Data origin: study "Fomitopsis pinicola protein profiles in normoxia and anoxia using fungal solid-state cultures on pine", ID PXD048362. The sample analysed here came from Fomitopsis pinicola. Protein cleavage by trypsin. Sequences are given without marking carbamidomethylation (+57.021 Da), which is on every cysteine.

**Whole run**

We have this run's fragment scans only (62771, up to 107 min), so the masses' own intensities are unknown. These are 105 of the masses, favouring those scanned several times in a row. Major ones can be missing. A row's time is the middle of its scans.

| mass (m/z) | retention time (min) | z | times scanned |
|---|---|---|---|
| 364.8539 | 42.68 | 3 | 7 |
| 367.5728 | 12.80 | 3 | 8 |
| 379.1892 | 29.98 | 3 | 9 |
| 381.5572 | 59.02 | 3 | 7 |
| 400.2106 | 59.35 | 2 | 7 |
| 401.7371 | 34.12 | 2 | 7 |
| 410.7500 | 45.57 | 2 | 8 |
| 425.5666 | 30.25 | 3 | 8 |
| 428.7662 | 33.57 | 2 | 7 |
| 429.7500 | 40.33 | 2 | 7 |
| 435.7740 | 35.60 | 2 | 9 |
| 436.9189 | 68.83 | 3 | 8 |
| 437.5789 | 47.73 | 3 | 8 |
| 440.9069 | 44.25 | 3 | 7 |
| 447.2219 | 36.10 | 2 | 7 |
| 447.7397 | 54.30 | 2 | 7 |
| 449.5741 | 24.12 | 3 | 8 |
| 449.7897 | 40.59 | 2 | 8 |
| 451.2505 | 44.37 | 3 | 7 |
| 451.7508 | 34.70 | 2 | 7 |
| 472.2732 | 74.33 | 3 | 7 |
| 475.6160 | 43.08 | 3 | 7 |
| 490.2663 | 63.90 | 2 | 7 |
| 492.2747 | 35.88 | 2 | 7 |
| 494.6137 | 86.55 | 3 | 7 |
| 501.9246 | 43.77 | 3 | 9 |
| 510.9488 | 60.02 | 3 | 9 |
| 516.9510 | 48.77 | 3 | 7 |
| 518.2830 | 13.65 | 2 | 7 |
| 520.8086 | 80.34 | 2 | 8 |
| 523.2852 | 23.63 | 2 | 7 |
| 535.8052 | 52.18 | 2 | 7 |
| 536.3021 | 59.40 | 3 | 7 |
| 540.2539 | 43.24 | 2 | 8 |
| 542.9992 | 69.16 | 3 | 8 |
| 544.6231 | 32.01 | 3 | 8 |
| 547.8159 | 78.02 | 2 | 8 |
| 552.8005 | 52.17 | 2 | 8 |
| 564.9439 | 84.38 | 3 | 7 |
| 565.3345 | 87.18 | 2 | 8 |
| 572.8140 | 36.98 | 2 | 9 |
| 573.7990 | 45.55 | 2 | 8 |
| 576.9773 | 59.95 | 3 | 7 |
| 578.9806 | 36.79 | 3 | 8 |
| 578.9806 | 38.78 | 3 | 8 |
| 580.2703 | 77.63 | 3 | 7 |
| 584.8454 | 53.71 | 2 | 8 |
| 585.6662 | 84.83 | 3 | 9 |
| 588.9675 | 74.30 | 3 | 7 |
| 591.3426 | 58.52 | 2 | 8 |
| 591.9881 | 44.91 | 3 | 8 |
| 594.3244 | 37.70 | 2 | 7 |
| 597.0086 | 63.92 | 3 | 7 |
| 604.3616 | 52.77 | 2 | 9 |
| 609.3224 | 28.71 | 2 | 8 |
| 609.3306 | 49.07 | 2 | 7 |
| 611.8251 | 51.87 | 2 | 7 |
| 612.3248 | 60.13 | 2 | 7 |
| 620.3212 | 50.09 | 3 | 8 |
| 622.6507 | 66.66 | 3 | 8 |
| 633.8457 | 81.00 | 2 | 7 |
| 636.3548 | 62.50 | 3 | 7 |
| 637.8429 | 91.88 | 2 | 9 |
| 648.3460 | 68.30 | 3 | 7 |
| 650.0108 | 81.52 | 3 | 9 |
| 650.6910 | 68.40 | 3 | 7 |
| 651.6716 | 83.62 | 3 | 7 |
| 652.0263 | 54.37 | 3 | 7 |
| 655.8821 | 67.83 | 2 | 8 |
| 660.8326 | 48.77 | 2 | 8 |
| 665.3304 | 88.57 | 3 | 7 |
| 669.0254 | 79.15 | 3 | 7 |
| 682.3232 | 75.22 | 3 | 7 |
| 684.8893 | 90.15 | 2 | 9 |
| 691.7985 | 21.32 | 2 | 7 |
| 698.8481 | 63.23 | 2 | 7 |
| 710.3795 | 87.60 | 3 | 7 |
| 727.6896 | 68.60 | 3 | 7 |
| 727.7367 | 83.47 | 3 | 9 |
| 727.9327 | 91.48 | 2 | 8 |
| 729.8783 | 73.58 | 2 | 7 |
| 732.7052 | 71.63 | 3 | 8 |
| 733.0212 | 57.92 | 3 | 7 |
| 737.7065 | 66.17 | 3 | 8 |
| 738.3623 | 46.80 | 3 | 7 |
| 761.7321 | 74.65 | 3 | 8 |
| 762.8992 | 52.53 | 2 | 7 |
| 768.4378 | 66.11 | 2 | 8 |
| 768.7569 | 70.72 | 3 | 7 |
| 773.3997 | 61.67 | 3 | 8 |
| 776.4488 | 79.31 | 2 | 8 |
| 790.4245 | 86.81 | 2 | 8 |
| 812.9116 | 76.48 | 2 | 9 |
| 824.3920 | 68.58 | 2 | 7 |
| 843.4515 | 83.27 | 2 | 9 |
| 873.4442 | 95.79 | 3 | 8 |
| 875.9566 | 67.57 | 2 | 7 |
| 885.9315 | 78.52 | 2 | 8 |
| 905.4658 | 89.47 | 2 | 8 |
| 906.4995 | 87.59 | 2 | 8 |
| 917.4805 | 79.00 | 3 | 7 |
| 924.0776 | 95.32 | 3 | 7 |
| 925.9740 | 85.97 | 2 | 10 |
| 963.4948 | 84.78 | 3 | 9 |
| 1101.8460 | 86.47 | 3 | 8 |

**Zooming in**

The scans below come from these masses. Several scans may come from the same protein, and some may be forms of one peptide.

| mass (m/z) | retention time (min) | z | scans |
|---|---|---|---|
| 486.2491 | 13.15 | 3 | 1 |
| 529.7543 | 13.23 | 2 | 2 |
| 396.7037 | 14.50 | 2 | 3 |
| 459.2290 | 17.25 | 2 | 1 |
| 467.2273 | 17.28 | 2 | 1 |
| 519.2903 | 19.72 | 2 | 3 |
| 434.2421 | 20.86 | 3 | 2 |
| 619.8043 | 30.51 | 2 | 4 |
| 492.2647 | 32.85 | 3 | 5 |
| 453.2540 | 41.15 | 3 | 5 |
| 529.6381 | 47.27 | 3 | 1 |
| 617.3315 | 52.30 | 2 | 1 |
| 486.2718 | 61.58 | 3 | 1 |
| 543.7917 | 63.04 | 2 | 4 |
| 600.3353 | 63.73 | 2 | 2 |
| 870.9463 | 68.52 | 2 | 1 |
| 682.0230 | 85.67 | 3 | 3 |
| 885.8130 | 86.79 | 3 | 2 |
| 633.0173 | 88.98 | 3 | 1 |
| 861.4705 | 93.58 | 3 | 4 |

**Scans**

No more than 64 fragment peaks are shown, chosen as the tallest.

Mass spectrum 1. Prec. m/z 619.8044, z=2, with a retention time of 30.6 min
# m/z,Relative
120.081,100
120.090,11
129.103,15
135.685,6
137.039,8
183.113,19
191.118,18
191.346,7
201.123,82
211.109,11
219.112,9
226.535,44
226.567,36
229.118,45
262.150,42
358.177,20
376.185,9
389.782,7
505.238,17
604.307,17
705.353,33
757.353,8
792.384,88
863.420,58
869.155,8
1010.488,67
Peptide call: EVFASTVQDSR
Confidence: 0.99
Other candidates: none
From: Methyltransferase type 11 domain-containing protein (FOMPIDRAFT_1021214, S8G7U6, Fomitopsis schrenkii)
Ion assignments:
m/z 120.081: imm. F
m/z 792.384: y7
m/z 201.123: a2
m/z 1010.488: y9
m/z 863.420: y8
m/z 229.118: b2
m/z 262.150: y2
m/z 705.353: y6
m/z 358.177: b3-H2O
m/z 191.118: internal FA-CO
m/z 505.238: y4
m/z 604.307: y5
m/z 211.109: b2-H2O
m/z 219.112: internal FA
m/z 376.185: b3

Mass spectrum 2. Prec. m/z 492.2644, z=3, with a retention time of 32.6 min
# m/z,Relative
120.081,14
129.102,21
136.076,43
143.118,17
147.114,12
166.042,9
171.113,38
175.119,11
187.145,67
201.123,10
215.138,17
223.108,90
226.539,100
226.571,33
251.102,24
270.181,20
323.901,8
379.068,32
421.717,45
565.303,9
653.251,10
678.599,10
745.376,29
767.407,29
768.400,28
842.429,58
Peptide call: SYVAVLPPDEKEK
Confidence: 0.90
Other candidates: none
From: Methyltransferase type 11 domain-containing protein (FOMPIDRAFT_1021214, S8G7U6, Fomitopsis schrenkii)
Ion assignments:
m/z 223.108: a2
m/z 842.429: y7
m/z 421.717: y7 2+
m/z 136.076: imm. Y
m/z 745.376: y6
m/z 251.102: b2
m/z 129.102: y1-H2O
m/z 270.181: internal VAV
m/z 147.114: y1

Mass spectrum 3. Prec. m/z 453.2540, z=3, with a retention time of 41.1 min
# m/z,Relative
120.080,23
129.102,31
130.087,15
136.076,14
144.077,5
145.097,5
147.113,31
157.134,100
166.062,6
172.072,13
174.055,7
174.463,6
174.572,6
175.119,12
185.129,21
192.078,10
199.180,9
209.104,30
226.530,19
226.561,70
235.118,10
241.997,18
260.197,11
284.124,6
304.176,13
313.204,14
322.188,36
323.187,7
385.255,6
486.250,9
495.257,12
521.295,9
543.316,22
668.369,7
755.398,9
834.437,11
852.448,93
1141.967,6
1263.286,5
Peptide call: ALLAHPSFSSSIK
Confidence: 0.99
Other candidates: none
From: Methyltransferase type 11 domain-containing protein (FOMPIDRAFT_1021214, S8G7U6, Fomitopsis schrenkii)
Ion assignments:
m/z 157.134: a2
m/z 852.448: y8
m/z 322.188: internal LAH
m/z 147.113: y1
m/z 129.102: y1-H2O
m/z 209.104: internal AH
m/z 120.080: imm. F
m/z 185.129: b2
m/z 130.087: y1-NH3
m/z 495.257: y9 2+
m/z 260.197: y2
m/z 834.437: y8-H2O
m/z 235.118: internal HP
m/z 486.250: y9-H2O 2+
m/z 521.295: y5
m/z 755.398: y7
m/z 668.369: y6

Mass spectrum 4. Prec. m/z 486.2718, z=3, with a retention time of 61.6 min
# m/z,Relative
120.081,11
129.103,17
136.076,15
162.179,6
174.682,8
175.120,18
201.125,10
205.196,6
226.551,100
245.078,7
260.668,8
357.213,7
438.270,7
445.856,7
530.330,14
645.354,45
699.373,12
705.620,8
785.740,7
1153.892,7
Peptide call: EKVVQDIDEILR
Confidence: 0.90
Other candidates: none
From: Methyltransferase type 11 domain-containing protein (FOMPIDRAFT_1021214, S8G7U6, Fomitopsis schrenkii)
Ion assignments:
m/z 645.354: y5
m/z 175.120: y1
m/z 530.330: y4
m/z 699.373: b6
m/z 357.213: b3
m/z 438.270: b4-H2O

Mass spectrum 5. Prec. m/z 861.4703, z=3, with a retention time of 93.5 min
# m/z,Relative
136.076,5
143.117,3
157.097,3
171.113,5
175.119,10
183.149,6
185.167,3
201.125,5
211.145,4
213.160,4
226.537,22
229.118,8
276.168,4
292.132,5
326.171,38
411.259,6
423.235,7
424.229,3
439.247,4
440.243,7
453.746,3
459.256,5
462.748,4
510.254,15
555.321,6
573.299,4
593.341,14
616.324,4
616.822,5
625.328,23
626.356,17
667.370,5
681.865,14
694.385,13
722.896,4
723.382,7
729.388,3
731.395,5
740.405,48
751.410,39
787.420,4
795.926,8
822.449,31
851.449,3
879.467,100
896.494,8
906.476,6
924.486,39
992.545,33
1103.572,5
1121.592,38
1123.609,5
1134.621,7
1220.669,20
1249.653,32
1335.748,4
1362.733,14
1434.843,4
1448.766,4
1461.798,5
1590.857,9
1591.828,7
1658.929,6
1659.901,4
Peptide call: IRDAVANPSPLDIVEIGAGTGIFTR
Confidence: 0.99
Other candidates: none
From: Methyltransferase type 11 domain-containing protein (FOMPIDRAFT_1021214, S8G7U6, Fomitopsis schrenkii)
Ion assignments:
m/z 879.467: y9
m/z 740.405: b7
m/z 751.410: y7
m/z 924.486: b9
m/z 326.171: internal PLD
m/z 1121.592: y11
m/z 992.545: y10
m/z 1249.653: b12
m/z 822.449: y8
m/z 625.328: b12 2+
m/z 1220.669: y12
m/z 626.356: b6
m/z 510.254: internal PSPLD
m/z 593.341: y5
m/z 1362.733: b13
m/z 681.865: b13 2+
m/z 694.385: y6
m/z 175.119: y1
m/z 1590.857: b15
m/z 229.118: internal LD
m/z 795.926: b15 2+
m/z 896.494: a9
m/z 440.243: y9 2+
m/z 723.382: b7-NH3
m/z 423.235: y3
m/z 1134.621: b11
m/z 906.476: b9-H2O
m/z 555.321: b5
m/z 1658.929: y16
m/z 183.149: internal PL-CO
m/z 616.822: b12-NH3 2+
m/z 201.125: internal LD-CO
m/z 667.370: y13 2+
m/z 1461.798: b14
m/z 731.395: b14 2+
m/z 1103.572: y11-H2O
m/z 171.113: internal AV
m/z 462.748: b9 2+
m/z 211.145: internal PL
m/z 276.168: y2
m/z 616.324: b12-H2O 2+
m/z 787.420: b15-NH3 2+
m/z 1448.766: y14
m/z 213.160: internal IV
m/z 722.896: b14-NH3 2+
m/z 453.746: b9-H2O 2+
m/z 143.117: internal AV-CO

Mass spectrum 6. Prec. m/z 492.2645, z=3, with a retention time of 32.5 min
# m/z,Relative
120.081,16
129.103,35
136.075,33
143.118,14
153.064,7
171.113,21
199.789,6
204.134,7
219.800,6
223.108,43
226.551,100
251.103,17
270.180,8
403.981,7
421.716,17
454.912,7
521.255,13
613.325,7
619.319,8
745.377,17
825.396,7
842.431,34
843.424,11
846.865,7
The same precursor as scan 2 and at about the same time. The peaks in common include scan 2's b2, y6, y7 and y7 2+.
Peptide call: SYVAVLPPDEKEK
Confidence: 0.90
Other candidates: none
From: Methyltransferase type 11 domain-containing protein (FOMPIDRAFT_1021214, S8G7U6, Fomitopsis schrenkii)
Ion assignments:
m/z 223.108: a2
m/z 129.103: y1-H2O
m/z 842.431: y7
m/z 136.075: imm. Y
m/z 251.103: b2
m/z 421.716: y7 2+
m/z 745.377: y6
m/z 270.180: internal VAV
m/z 825.396: y7-NH3

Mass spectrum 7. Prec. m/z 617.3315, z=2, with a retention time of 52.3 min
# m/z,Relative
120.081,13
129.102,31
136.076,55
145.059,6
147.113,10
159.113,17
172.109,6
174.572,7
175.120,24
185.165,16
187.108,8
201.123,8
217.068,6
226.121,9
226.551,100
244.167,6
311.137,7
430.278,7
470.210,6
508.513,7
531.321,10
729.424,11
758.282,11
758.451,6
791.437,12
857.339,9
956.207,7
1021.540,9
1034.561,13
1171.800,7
Peptide call: unassigned

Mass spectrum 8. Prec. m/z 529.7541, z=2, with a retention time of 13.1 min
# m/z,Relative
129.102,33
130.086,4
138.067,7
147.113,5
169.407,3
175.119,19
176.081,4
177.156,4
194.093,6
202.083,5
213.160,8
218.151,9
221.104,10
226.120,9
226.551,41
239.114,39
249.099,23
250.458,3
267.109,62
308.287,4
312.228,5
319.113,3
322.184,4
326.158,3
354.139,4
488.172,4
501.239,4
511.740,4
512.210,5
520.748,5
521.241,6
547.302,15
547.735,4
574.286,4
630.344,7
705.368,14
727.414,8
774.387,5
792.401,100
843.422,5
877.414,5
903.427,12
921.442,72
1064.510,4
Peptide call: HESGTPQFR
Confidence: 0.99
Other candidates: none
From: Methyltransferase type 11 domain-containing protein (FOMPIDRAFT_1021214, S8G7U6, Fomitopsis schrenkii)
Ion assignments:
m/z 792.401: y7
m/z 921.442: y8
m/z 267.109: b2
m/z 239.114: a2
m/z 249.099: b2-H2O
m/z 175.119: y1
m/z 547.302: y4
m/z 705.368: y6
m/z 903.427: y8-H2O
m/z 226.120: internal PQ
m/z 521.241: prec-NH3 2+
m/z 512.210: b5
m/z 520.748: prec-H2O 2+
m/z 774.387: y7-H2O
m/z 354.139: b3
m/z 322.184: y2

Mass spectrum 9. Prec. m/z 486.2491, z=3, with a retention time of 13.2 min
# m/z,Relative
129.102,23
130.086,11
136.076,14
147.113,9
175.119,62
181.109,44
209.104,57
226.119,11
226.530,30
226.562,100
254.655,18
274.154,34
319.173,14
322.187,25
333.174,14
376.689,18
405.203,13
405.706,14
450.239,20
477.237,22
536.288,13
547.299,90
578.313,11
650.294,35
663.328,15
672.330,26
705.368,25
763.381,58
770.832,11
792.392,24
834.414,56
Against scan 8, the neutral mass is about 398.23 Da heavier. The peaks in common include that scan's y1, y2, y4, y6 and y7.
Peptide call: IERHESGTPQFR
Confidence: 0.99
Other candidates: none
From: Methyltransferase type 11 domain-containing protein (FOMPIDRAFT_1021214, S8G7U6, Fomitopsis schrenkii)
Ion assignments:
m/z 547.299: y4
m/z 175.119: y1
m/z 274.154: y4 2+
m/z 672.330: y11 2+
m/z 322.187: y2
m/z 705.368: y6
m/z 792.392: y7
m/z 450.239: y3
m/z 376.689: b6 2+
m/z 663.328: y11-H2O 2+
m/z 333.174: b5 2+
m/z 536.288: b4
m/z 405.203: b7 2+
m/z 226.119: internal PQ

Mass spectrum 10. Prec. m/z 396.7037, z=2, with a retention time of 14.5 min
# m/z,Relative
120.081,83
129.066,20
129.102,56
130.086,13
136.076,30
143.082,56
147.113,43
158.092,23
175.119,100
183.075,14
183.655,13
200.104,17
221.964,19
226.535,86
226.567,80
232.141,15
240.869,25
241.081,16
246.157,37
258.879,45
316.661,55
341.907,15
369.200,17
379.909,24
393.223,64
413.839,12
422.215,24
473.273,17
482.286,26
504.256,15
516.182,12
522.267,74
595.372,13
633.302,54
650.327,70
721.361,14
Peptide call: AAQEFAR
Confidence: 0.98
Other candidates: none
From: Methyltransferase type 11 domain-containing protein (FOMPIDRAFT_1021214, S8G7U6, Fomitopsis schrenkii)
Ion assignments:
m/z 175.119: y1
m/z 120.081: imm. F
m/z 522.267: y4
m/z 650.327: y5
m/z 393.223: y3
m/z 143.082: b2
m/z 316.661: y5-H2O 2+
m/z 633.302: y5-NH3
m/z 246.157: y2
m/z 158.092: y1-NH3
m/z 200.104: internal AQ
m/z 504.256: y4-H2O
m/z 721.361: y6

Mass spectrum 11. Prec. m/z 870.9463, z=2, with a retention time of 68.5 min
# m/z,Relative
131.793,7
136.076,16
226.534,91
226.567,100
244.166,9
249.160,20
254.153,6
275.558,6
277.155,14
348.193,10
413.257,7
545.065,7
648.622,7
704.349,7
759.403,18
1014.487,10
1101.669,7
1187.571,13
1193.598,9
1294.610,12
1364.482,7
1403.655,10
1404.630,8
Peptide call: YIAVTFATDPSYPAPK
Confidence: 0.90
Other candidates: none
From: Uncharacterized protein (FOMPIDRAFT_1029795, S8E977, Fomitopsis schrenkii)
Ion assignments:
m/z 249.160: a2
m/z 759.403: y7
m/z 136.076: imm. Y
m/z 277.155: b2
m/z 348.193: b3
m/z 1193.598: y11
m/z 244.166: y2

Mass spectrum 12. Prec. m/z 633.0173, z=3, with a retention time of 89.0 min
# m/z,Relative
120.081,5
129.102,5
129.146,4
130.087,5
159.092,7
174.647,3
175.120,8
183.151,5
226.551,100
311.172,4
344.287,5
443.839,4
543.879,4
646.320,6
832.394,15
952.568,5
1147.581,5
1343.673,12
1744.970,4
Peptide call: VLKPGGVVAMIWNLEDR
Confidence: 0.90
Other candidates: none
From: Methyltransferase type 11 domain-containing protein (FOMPIDRAFT_1021214, S8G7U6, Fomitopsis schrenkii)
Ion assignments:
m/z 832.394: y6
m/z 175.120: y1
m/z 159.092: imm. W
m/z 646.320: y5
m/z 952.568: b10

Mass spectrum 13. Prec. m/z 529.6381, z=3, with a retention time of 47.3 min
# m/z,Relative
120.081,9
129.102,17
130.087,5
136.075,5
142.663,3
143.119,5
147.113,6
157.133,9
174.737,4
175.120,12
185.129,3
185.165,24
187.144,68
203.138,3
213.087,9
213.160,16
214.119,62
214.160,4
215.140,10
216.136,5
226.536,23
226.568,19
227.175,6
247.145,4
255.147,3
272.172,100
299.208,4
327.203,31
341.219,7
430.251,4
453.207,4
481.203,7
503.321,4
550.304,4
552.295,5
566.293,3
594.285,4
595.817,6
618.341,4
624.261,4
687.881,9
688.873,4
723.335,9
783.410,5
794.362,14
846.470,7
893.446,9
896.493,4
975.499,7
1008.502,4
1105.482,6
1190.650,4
Peptide call: VLALSKEEVDVASVK
Confidence: 0.98
Other candidates: none
From: Uncharacterized protein (FOMPIDRAFT_1029795, S8E977, Fomitopsis schrenkii)
Ion assignments:
m/z 185.165: a2
m/z 129.102: y1-H2O
m/z 213.160: b2
m/z 687.881: y13 2+
m/z 975.499: y9
m/z 846.470: y8
m/z 147.113: y1
m/z 595.817: y11 2+
m/z 130.087: y1-NH3
m/z 552.295: y10 2+
m/z 503.321: y5
m/z 618.341: y6

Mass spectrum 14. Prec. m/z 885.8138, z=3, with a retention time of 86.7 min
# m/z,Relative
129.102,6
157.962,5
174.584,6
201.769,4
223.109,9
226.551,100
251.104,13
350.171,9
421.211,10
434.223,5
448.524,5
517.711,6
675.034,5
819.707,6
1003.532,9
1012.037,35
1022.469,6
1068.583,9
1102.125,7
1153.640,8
Peptide call: SYVAVLPPDEKEKVVQDIDEILR
Confidence: 0.60
Other candidates: none
From: Methyltransferase type 11 domain-containing protein (FOMPIDRAFT_1021214, S8G7U6, Fomitopsis schrenkii), if the peptide is right
Ion assignments:
m/z 1012.037: y17 2+
m/z 251.104: b2
m/z 421.211: b4
m/z 1068.583: y18 2+
m/z 350.171: b3
m/z 223.109: a2
m/z 1003.532: y17-NH3 2+
m/z 1153.640: y20 2+

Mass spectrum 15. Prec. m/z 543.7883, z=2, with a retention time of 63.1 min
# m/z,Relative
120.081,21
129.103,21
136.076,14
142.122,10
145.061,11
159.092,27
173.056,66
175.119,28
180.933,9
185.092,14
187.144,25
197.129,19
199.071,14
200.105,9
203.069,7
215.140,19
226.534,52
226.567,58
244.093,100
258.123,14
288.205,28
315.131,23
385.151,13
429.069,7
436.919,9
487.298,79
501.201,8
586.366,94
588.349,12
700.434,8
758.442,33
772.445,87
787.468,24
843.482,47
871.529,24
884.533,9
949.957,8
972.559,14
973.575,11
Peptide call: DGAAWVAQLR
Confidence: 0.99
Other candidates: none
From: Methyltransferase type 11 domain-containing protein (FOMPIDRAFT_1021214, S8G7U6, Fomitopsis schrenkii)
Ion assignments:
m/z 244.093: b3
m/z 586.366: y5
m/z 772.445: y6
m/z 487.298: y4
m/z 173.056: b2
m/z 843.482: y7
m/z 288.205: y2
m/z 175.119: y1
m/z 159.092: imm. W
m/z 315.131: b4
m/z 258.123: internal AW
m/z 145.061: a2
m/z 200.105: internal AQ

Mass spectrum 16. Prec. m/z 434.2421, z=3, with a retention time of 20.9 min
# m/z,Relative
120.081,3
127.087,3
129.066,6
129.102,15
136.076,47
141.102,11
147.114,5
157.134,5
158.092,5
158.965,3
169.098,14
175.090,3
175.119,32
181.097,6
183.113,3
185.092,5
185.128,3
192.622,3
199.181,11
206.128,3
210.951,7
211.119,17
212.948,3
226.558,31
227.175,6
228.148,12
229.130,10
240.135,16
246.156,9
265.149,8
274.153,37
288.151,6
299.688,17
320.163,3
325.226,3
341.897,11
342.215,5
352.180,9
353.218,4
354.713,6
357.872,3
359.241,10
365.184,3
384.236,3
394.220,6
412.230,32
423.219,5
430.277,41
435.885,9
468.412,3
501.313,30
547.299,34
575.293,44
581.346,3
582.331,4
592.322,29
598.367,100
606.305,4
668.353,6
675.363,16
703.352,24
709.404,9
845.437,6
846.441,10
Peptide call: ARPSYQPAAIAR
Confidence: 0.99
Other candidates: none
From: Methyltransferase type 11 domain-containing protein (FOMPIDRAFT_1021214, S8G7U6, Fomitopsis schrenkii)
Ion assignments:
m/z 598.367: y6
m/z 136.076: imm. Y
m/z 575.293: b5
m/z 430.277: y4
m/z 547.299: a5
m/z 412.230: b4
m/z 175.119: y1
m/z 501.313: y5
m/z 703.352: b6
m/z 211.119: b2-NH3
m/z 299.688: y6 2+
m/z 240.135: internal PAA
m/z 169.098: internal PA
m/z 228.148: b2
m/z 141.102: internal PA-CO
m/z 229.130: y2-NH3
m/z 359.241: y3
m/z 352.180: b6 2+
m/z 246.156: y2
m/z 709.404: y7-NH3
m/z 394.220: b4-H2O
m/z 288.151: b5 2+
m/z 157.134: internal AI-CO
m/z 185.092: internal PS
m/z 158.092: y1-NH3
m/z 342.215: y3-NH3
m/z 353.218: internal PAAI
m/z 384.236: a4
m/z 581.346: y6-NH3
m/z 185.128: internal AI

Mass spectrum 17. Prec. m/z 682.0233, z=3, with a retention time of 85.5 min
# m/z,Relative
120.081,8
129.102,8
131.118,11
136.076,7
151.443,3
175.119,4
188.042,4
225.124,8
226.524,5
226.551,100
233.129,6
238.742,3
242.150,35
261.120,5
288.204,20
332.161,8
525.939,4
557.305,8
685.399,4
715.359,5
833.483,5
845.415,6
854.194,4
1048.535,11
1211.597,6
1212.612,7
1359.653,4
Peptide call: not identified

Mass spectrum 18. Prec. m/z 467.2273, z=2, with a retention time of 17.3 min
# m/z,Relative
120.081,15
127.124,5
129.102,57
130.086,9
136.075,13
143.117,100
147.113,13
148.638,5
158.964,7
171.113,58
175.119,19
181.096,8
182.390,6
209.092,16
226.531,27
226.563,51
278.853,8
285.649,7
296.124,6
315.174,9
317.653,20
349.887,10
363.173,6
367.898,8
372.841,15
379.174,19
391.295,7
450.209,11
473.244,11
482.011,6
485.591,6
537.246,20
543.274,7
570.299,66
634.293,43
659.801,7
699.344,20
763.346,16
Peptide call: AVEPSAGM[+15.9949]R
Confidence: 0.99
Other candidates: none
From: Methyltransferase type 11 domain-containing protein (FOMPIDRAFT_1021214, S8G7U6, Fomitopsis schrenkii)
Ion assignments:
m/z 143.117: a2
m/z 570.299: y6-CH4SO
m/z 171.113: b2
m/z 634.293: y6
m/z 317.653: y6 2+
m/z 537.246: y5
m/z 699.344: y7-CH4SO
m/z 175.119: y1
m/z 379.174: y3
m/z 763.346: y7
m/z 473.244: y5-CH4SO
m/z 450.209: y4
m/z 315.174: y3-CH4SO

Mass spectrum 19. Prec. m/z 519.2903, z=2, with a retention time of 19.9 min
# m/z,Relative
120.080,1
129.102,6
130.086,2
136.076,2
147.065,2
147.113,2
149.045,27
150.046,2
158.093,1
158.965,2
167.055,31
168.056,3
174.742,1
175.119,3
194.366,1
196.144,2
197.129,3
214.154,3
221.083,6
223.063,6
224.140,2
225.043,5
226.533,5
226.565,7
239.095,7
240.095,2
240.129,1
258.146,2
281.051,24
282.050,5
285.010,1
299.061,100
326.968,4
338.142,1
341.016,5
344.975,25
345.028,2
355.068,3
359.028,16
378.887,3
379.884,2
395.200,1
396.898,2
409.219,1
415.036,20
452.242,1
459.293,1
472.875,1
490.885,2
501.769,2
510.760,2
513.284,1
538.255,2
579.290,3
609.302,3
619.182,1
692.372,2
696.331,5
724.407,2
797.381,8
Peptide call: [+42.0106]-ATVHQIAQK
Confidence: 0.90
Other candidates: none
From: Methyltransferase type 11 domain-containing protein (FOMPIDRAFT_1021214, S8G7U6, Fomitopsis schrenkii)
Ion assignments:
m/z 129.102: y1-H2O
m/z 579.290: b5
m/z 147.113: y1
m/z 258.146: y2-NH3
m/z 724.407: y6
m/z 130.086: y1-NH3
m/z 692.372: b6
m/z 459.293: y4
Another precursor seems to contribute: QITSAEYAR, charge 2, m/z 519.76; its peaks: y1 175.119, y3 409.219, y5 609.302, y6 696.331, y7 797.381

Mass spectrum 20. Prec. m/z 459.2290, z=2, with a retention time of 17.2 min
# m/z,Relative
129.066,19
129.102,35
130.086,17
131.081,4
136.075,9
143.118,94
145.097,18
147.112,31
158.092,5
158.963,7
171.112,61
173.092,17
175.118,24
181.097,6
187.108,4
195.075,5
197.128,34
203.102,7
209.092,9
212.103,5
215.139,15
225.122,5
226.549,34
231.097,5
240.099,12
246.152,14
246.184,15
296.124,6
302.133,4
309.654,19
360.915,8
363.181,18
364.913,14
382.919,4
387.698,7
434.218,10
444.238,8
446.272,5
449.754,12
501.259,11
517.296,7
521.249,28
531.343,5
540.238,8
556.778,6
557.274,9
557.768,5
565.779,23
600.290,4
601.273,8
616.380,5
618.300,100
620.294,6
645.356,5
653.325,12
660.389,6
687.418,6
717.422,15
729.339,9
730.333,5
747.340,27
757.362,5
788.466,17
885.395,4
Against scan 18, this peptide measures about 16.00 Da lighter. Recurring here: scan 18's b2 and y1. Moved by the same mass, divided by the ion's charge: scan 18's y3 to 363.181, y4 to 434.218, y5 to 521.249, y6 to 618.300, y6 2+ to 309.654.
Peptide call: AVEPSAGMR
Confidence: 0.99
Other candidates: none
From: Methyltransferase type 11 domain-containing protein (FOMPIDRAFT_1021214, S8G7U6, Fomitopsis schrenkii)
Ion assignments:
m/z 618.300: y6
m/z 143.118: a2
m/z 171.112: b2
m/z 521.249: y5
m/z 747.340: y7
m/z 175.118: y1
m/z 129.066: internal AG
m/z 309.654: y6 2+
m/z 363.181: y3
m/z 434.218: y4
m/z 729.339: y7-H2O
m/z 601.273: y6-NH3
m/z 158.092: y1-NH3
m/z 600.290: y6-H2O

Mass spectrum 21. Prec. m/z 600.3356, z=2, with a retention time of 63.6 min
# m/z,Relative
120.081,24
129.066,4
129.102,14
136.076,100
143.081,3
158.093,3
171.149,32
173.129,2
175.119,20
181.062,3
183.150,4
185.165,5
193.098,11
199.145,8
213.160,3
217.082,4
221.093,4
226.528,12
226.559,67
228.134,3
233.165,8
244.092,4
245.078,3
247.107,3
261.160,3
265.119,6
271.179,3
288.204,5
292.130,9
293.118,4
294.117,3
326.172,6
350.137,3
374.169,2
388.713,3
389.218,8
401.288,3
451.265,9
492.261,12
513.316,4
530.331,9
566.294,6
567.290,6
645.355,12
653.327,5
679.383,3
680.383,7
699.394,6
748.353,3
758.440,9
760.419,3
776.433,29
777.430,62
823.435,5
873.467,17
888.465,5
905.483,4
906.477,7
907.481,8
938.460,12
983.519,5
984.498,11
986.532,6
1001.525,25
Against scan 4, the neutral mass is about 257.14 Da lighter. Recurring here: that scan's y1, y4 and y5.
Peptide call: VVQDIDEILR
Confidence: 0.99
Other candidates: none
From: Methyltransferase type 11 domain-containing protein (FOMPIDRAFT_1021214, S8G7U6, Fomitopsis schrenkii)
Ion assignments:
m/z 171.149: a2
m/z 1001.525: y8
m/z 175.119: y1
m/z 873.467: y7
m/z 492.261: y8-H2O 2+
m/z 645.355: y5
m/z 984.498: y8-NH3
m/z 758.440: y6
m/z 530.331: y4
m/z 199.145: b2
m/z 288.204: y2
m/z 983.519: y8-H2O
m/z 401.288: y3
m/z 271.179: y2-NH3
m/z 158.093: y1-NH3
Another precursor seems to contribute: AGYEPLDYIR, charge 2, m/z 598.80; its peaks: b2 129.066, b3 292.130, y3 451.265, y4 566.294, y6 776.433

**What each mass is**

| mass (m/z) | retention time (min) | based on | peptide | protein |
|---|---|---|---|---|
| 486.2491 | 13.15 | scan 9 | IERHESGTPQFR | Methyltransferase type 11 domain-containing protein (S8G7U6) |
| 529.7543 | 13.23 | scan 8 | HESGTPQFR | Methyltransferase type 11 domain-containing protein (S8G7U6) |
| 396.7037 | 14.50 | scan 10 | AAQEFAR | Methyltransferase type 11 domain-containing protein (S8G7U6) |
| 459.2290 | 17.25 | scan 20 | AVEPSAGMR | Methyltransferase type 11 domain-containing protein (S8G7U6) |
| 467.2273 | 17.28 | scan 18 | AVEPSAGM[+15.9949]R | Methyltransferase type 11 domain-containing protein (S8G7U6) |
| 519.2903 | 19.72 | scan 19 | [+42.0106]-ATVHQIAQK | Methyltransferase type 11 domain-containing protein (S8G7U6) |
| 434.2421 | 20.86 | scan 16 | ARPSYQPAAIAR | Methyltransferase type 11 domain-containing protein (S8G7U6) |
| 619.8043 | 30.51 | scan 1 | EVFASTVQDSR | Methyltransferase type 11 domain-containing protein (S8G7U6) |
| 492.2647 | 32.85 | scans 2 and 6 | SYVAVLPPDEKEK | Methyltransferase type 11 domain-containing protein (S8G7U6) |
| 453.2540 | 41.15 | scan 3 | ALLAHPSFSSSIK | Methyltransferase type 11 domain-containing protein (S8G7U6) |
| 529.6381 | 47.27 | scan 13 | VLALSKEEVDVASVK | Uncharacterized protein (S8E977) |
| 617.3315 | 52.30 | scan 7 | unknown | - |
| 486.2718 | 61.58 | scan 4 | EKVVQDIDEILR | Methyltransferase type 11 domain-containing protein (S8G7U6) |
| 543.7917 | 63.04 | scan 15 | DGAAWVAQLR | Methyltransferase type 11 domain-containing protein (S8G7U6) |
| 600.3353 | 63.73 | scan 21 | VVQDIDEILR | Methyltransferase type 11 domain-containing protein (S8G7U6) |
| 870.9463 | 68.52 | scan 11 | YIAVTFATDPSYPAPK | Uncharacterized protein (S8E977) |
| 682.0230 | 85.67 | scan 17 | unknown | - |
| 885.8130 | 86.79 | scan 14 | SYVAVLPPDEKEKVVQDIDEILR (uncertain) | Methyltransferase type 11 domain-containing protein (S8G7U6), if the peptide is right |
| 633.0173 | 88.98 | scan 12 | VLKPGGVVAMIWNLEDR | Methyltransferase type 11 domain-containing protein (S8G7U6) |
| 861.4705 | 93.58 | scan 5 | IRDAVANPSPLDIVEIGAGTGIFTR | Methyltransferase type 11 domain-containing protein (S8G7U6) |

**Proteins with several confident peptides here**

- Scans 1, 2, 3, 4, 5, 6, 8, 9, 10, 12, 15, 16, 18, 19, 20 and 21: 14 peptides of Methyltransferase type 11 domain-containing protein (FOMPIDRAFT_1021214, S8G7U6, Fomitopsis schrenkii). These scans cover residues 2-10, 23-72, 76-95, 131-164, 167-178 and 222-244 of its 273 residues. Scan 14 may belong here too.
- Scans 11 and 13: 2 peptides of Uncharacterized protein (FOMPIDRAFT_1029795, S8E977, Fomitopsis schrenkii). These scans cover residues 723-738 and 833-847 of its 868 residues.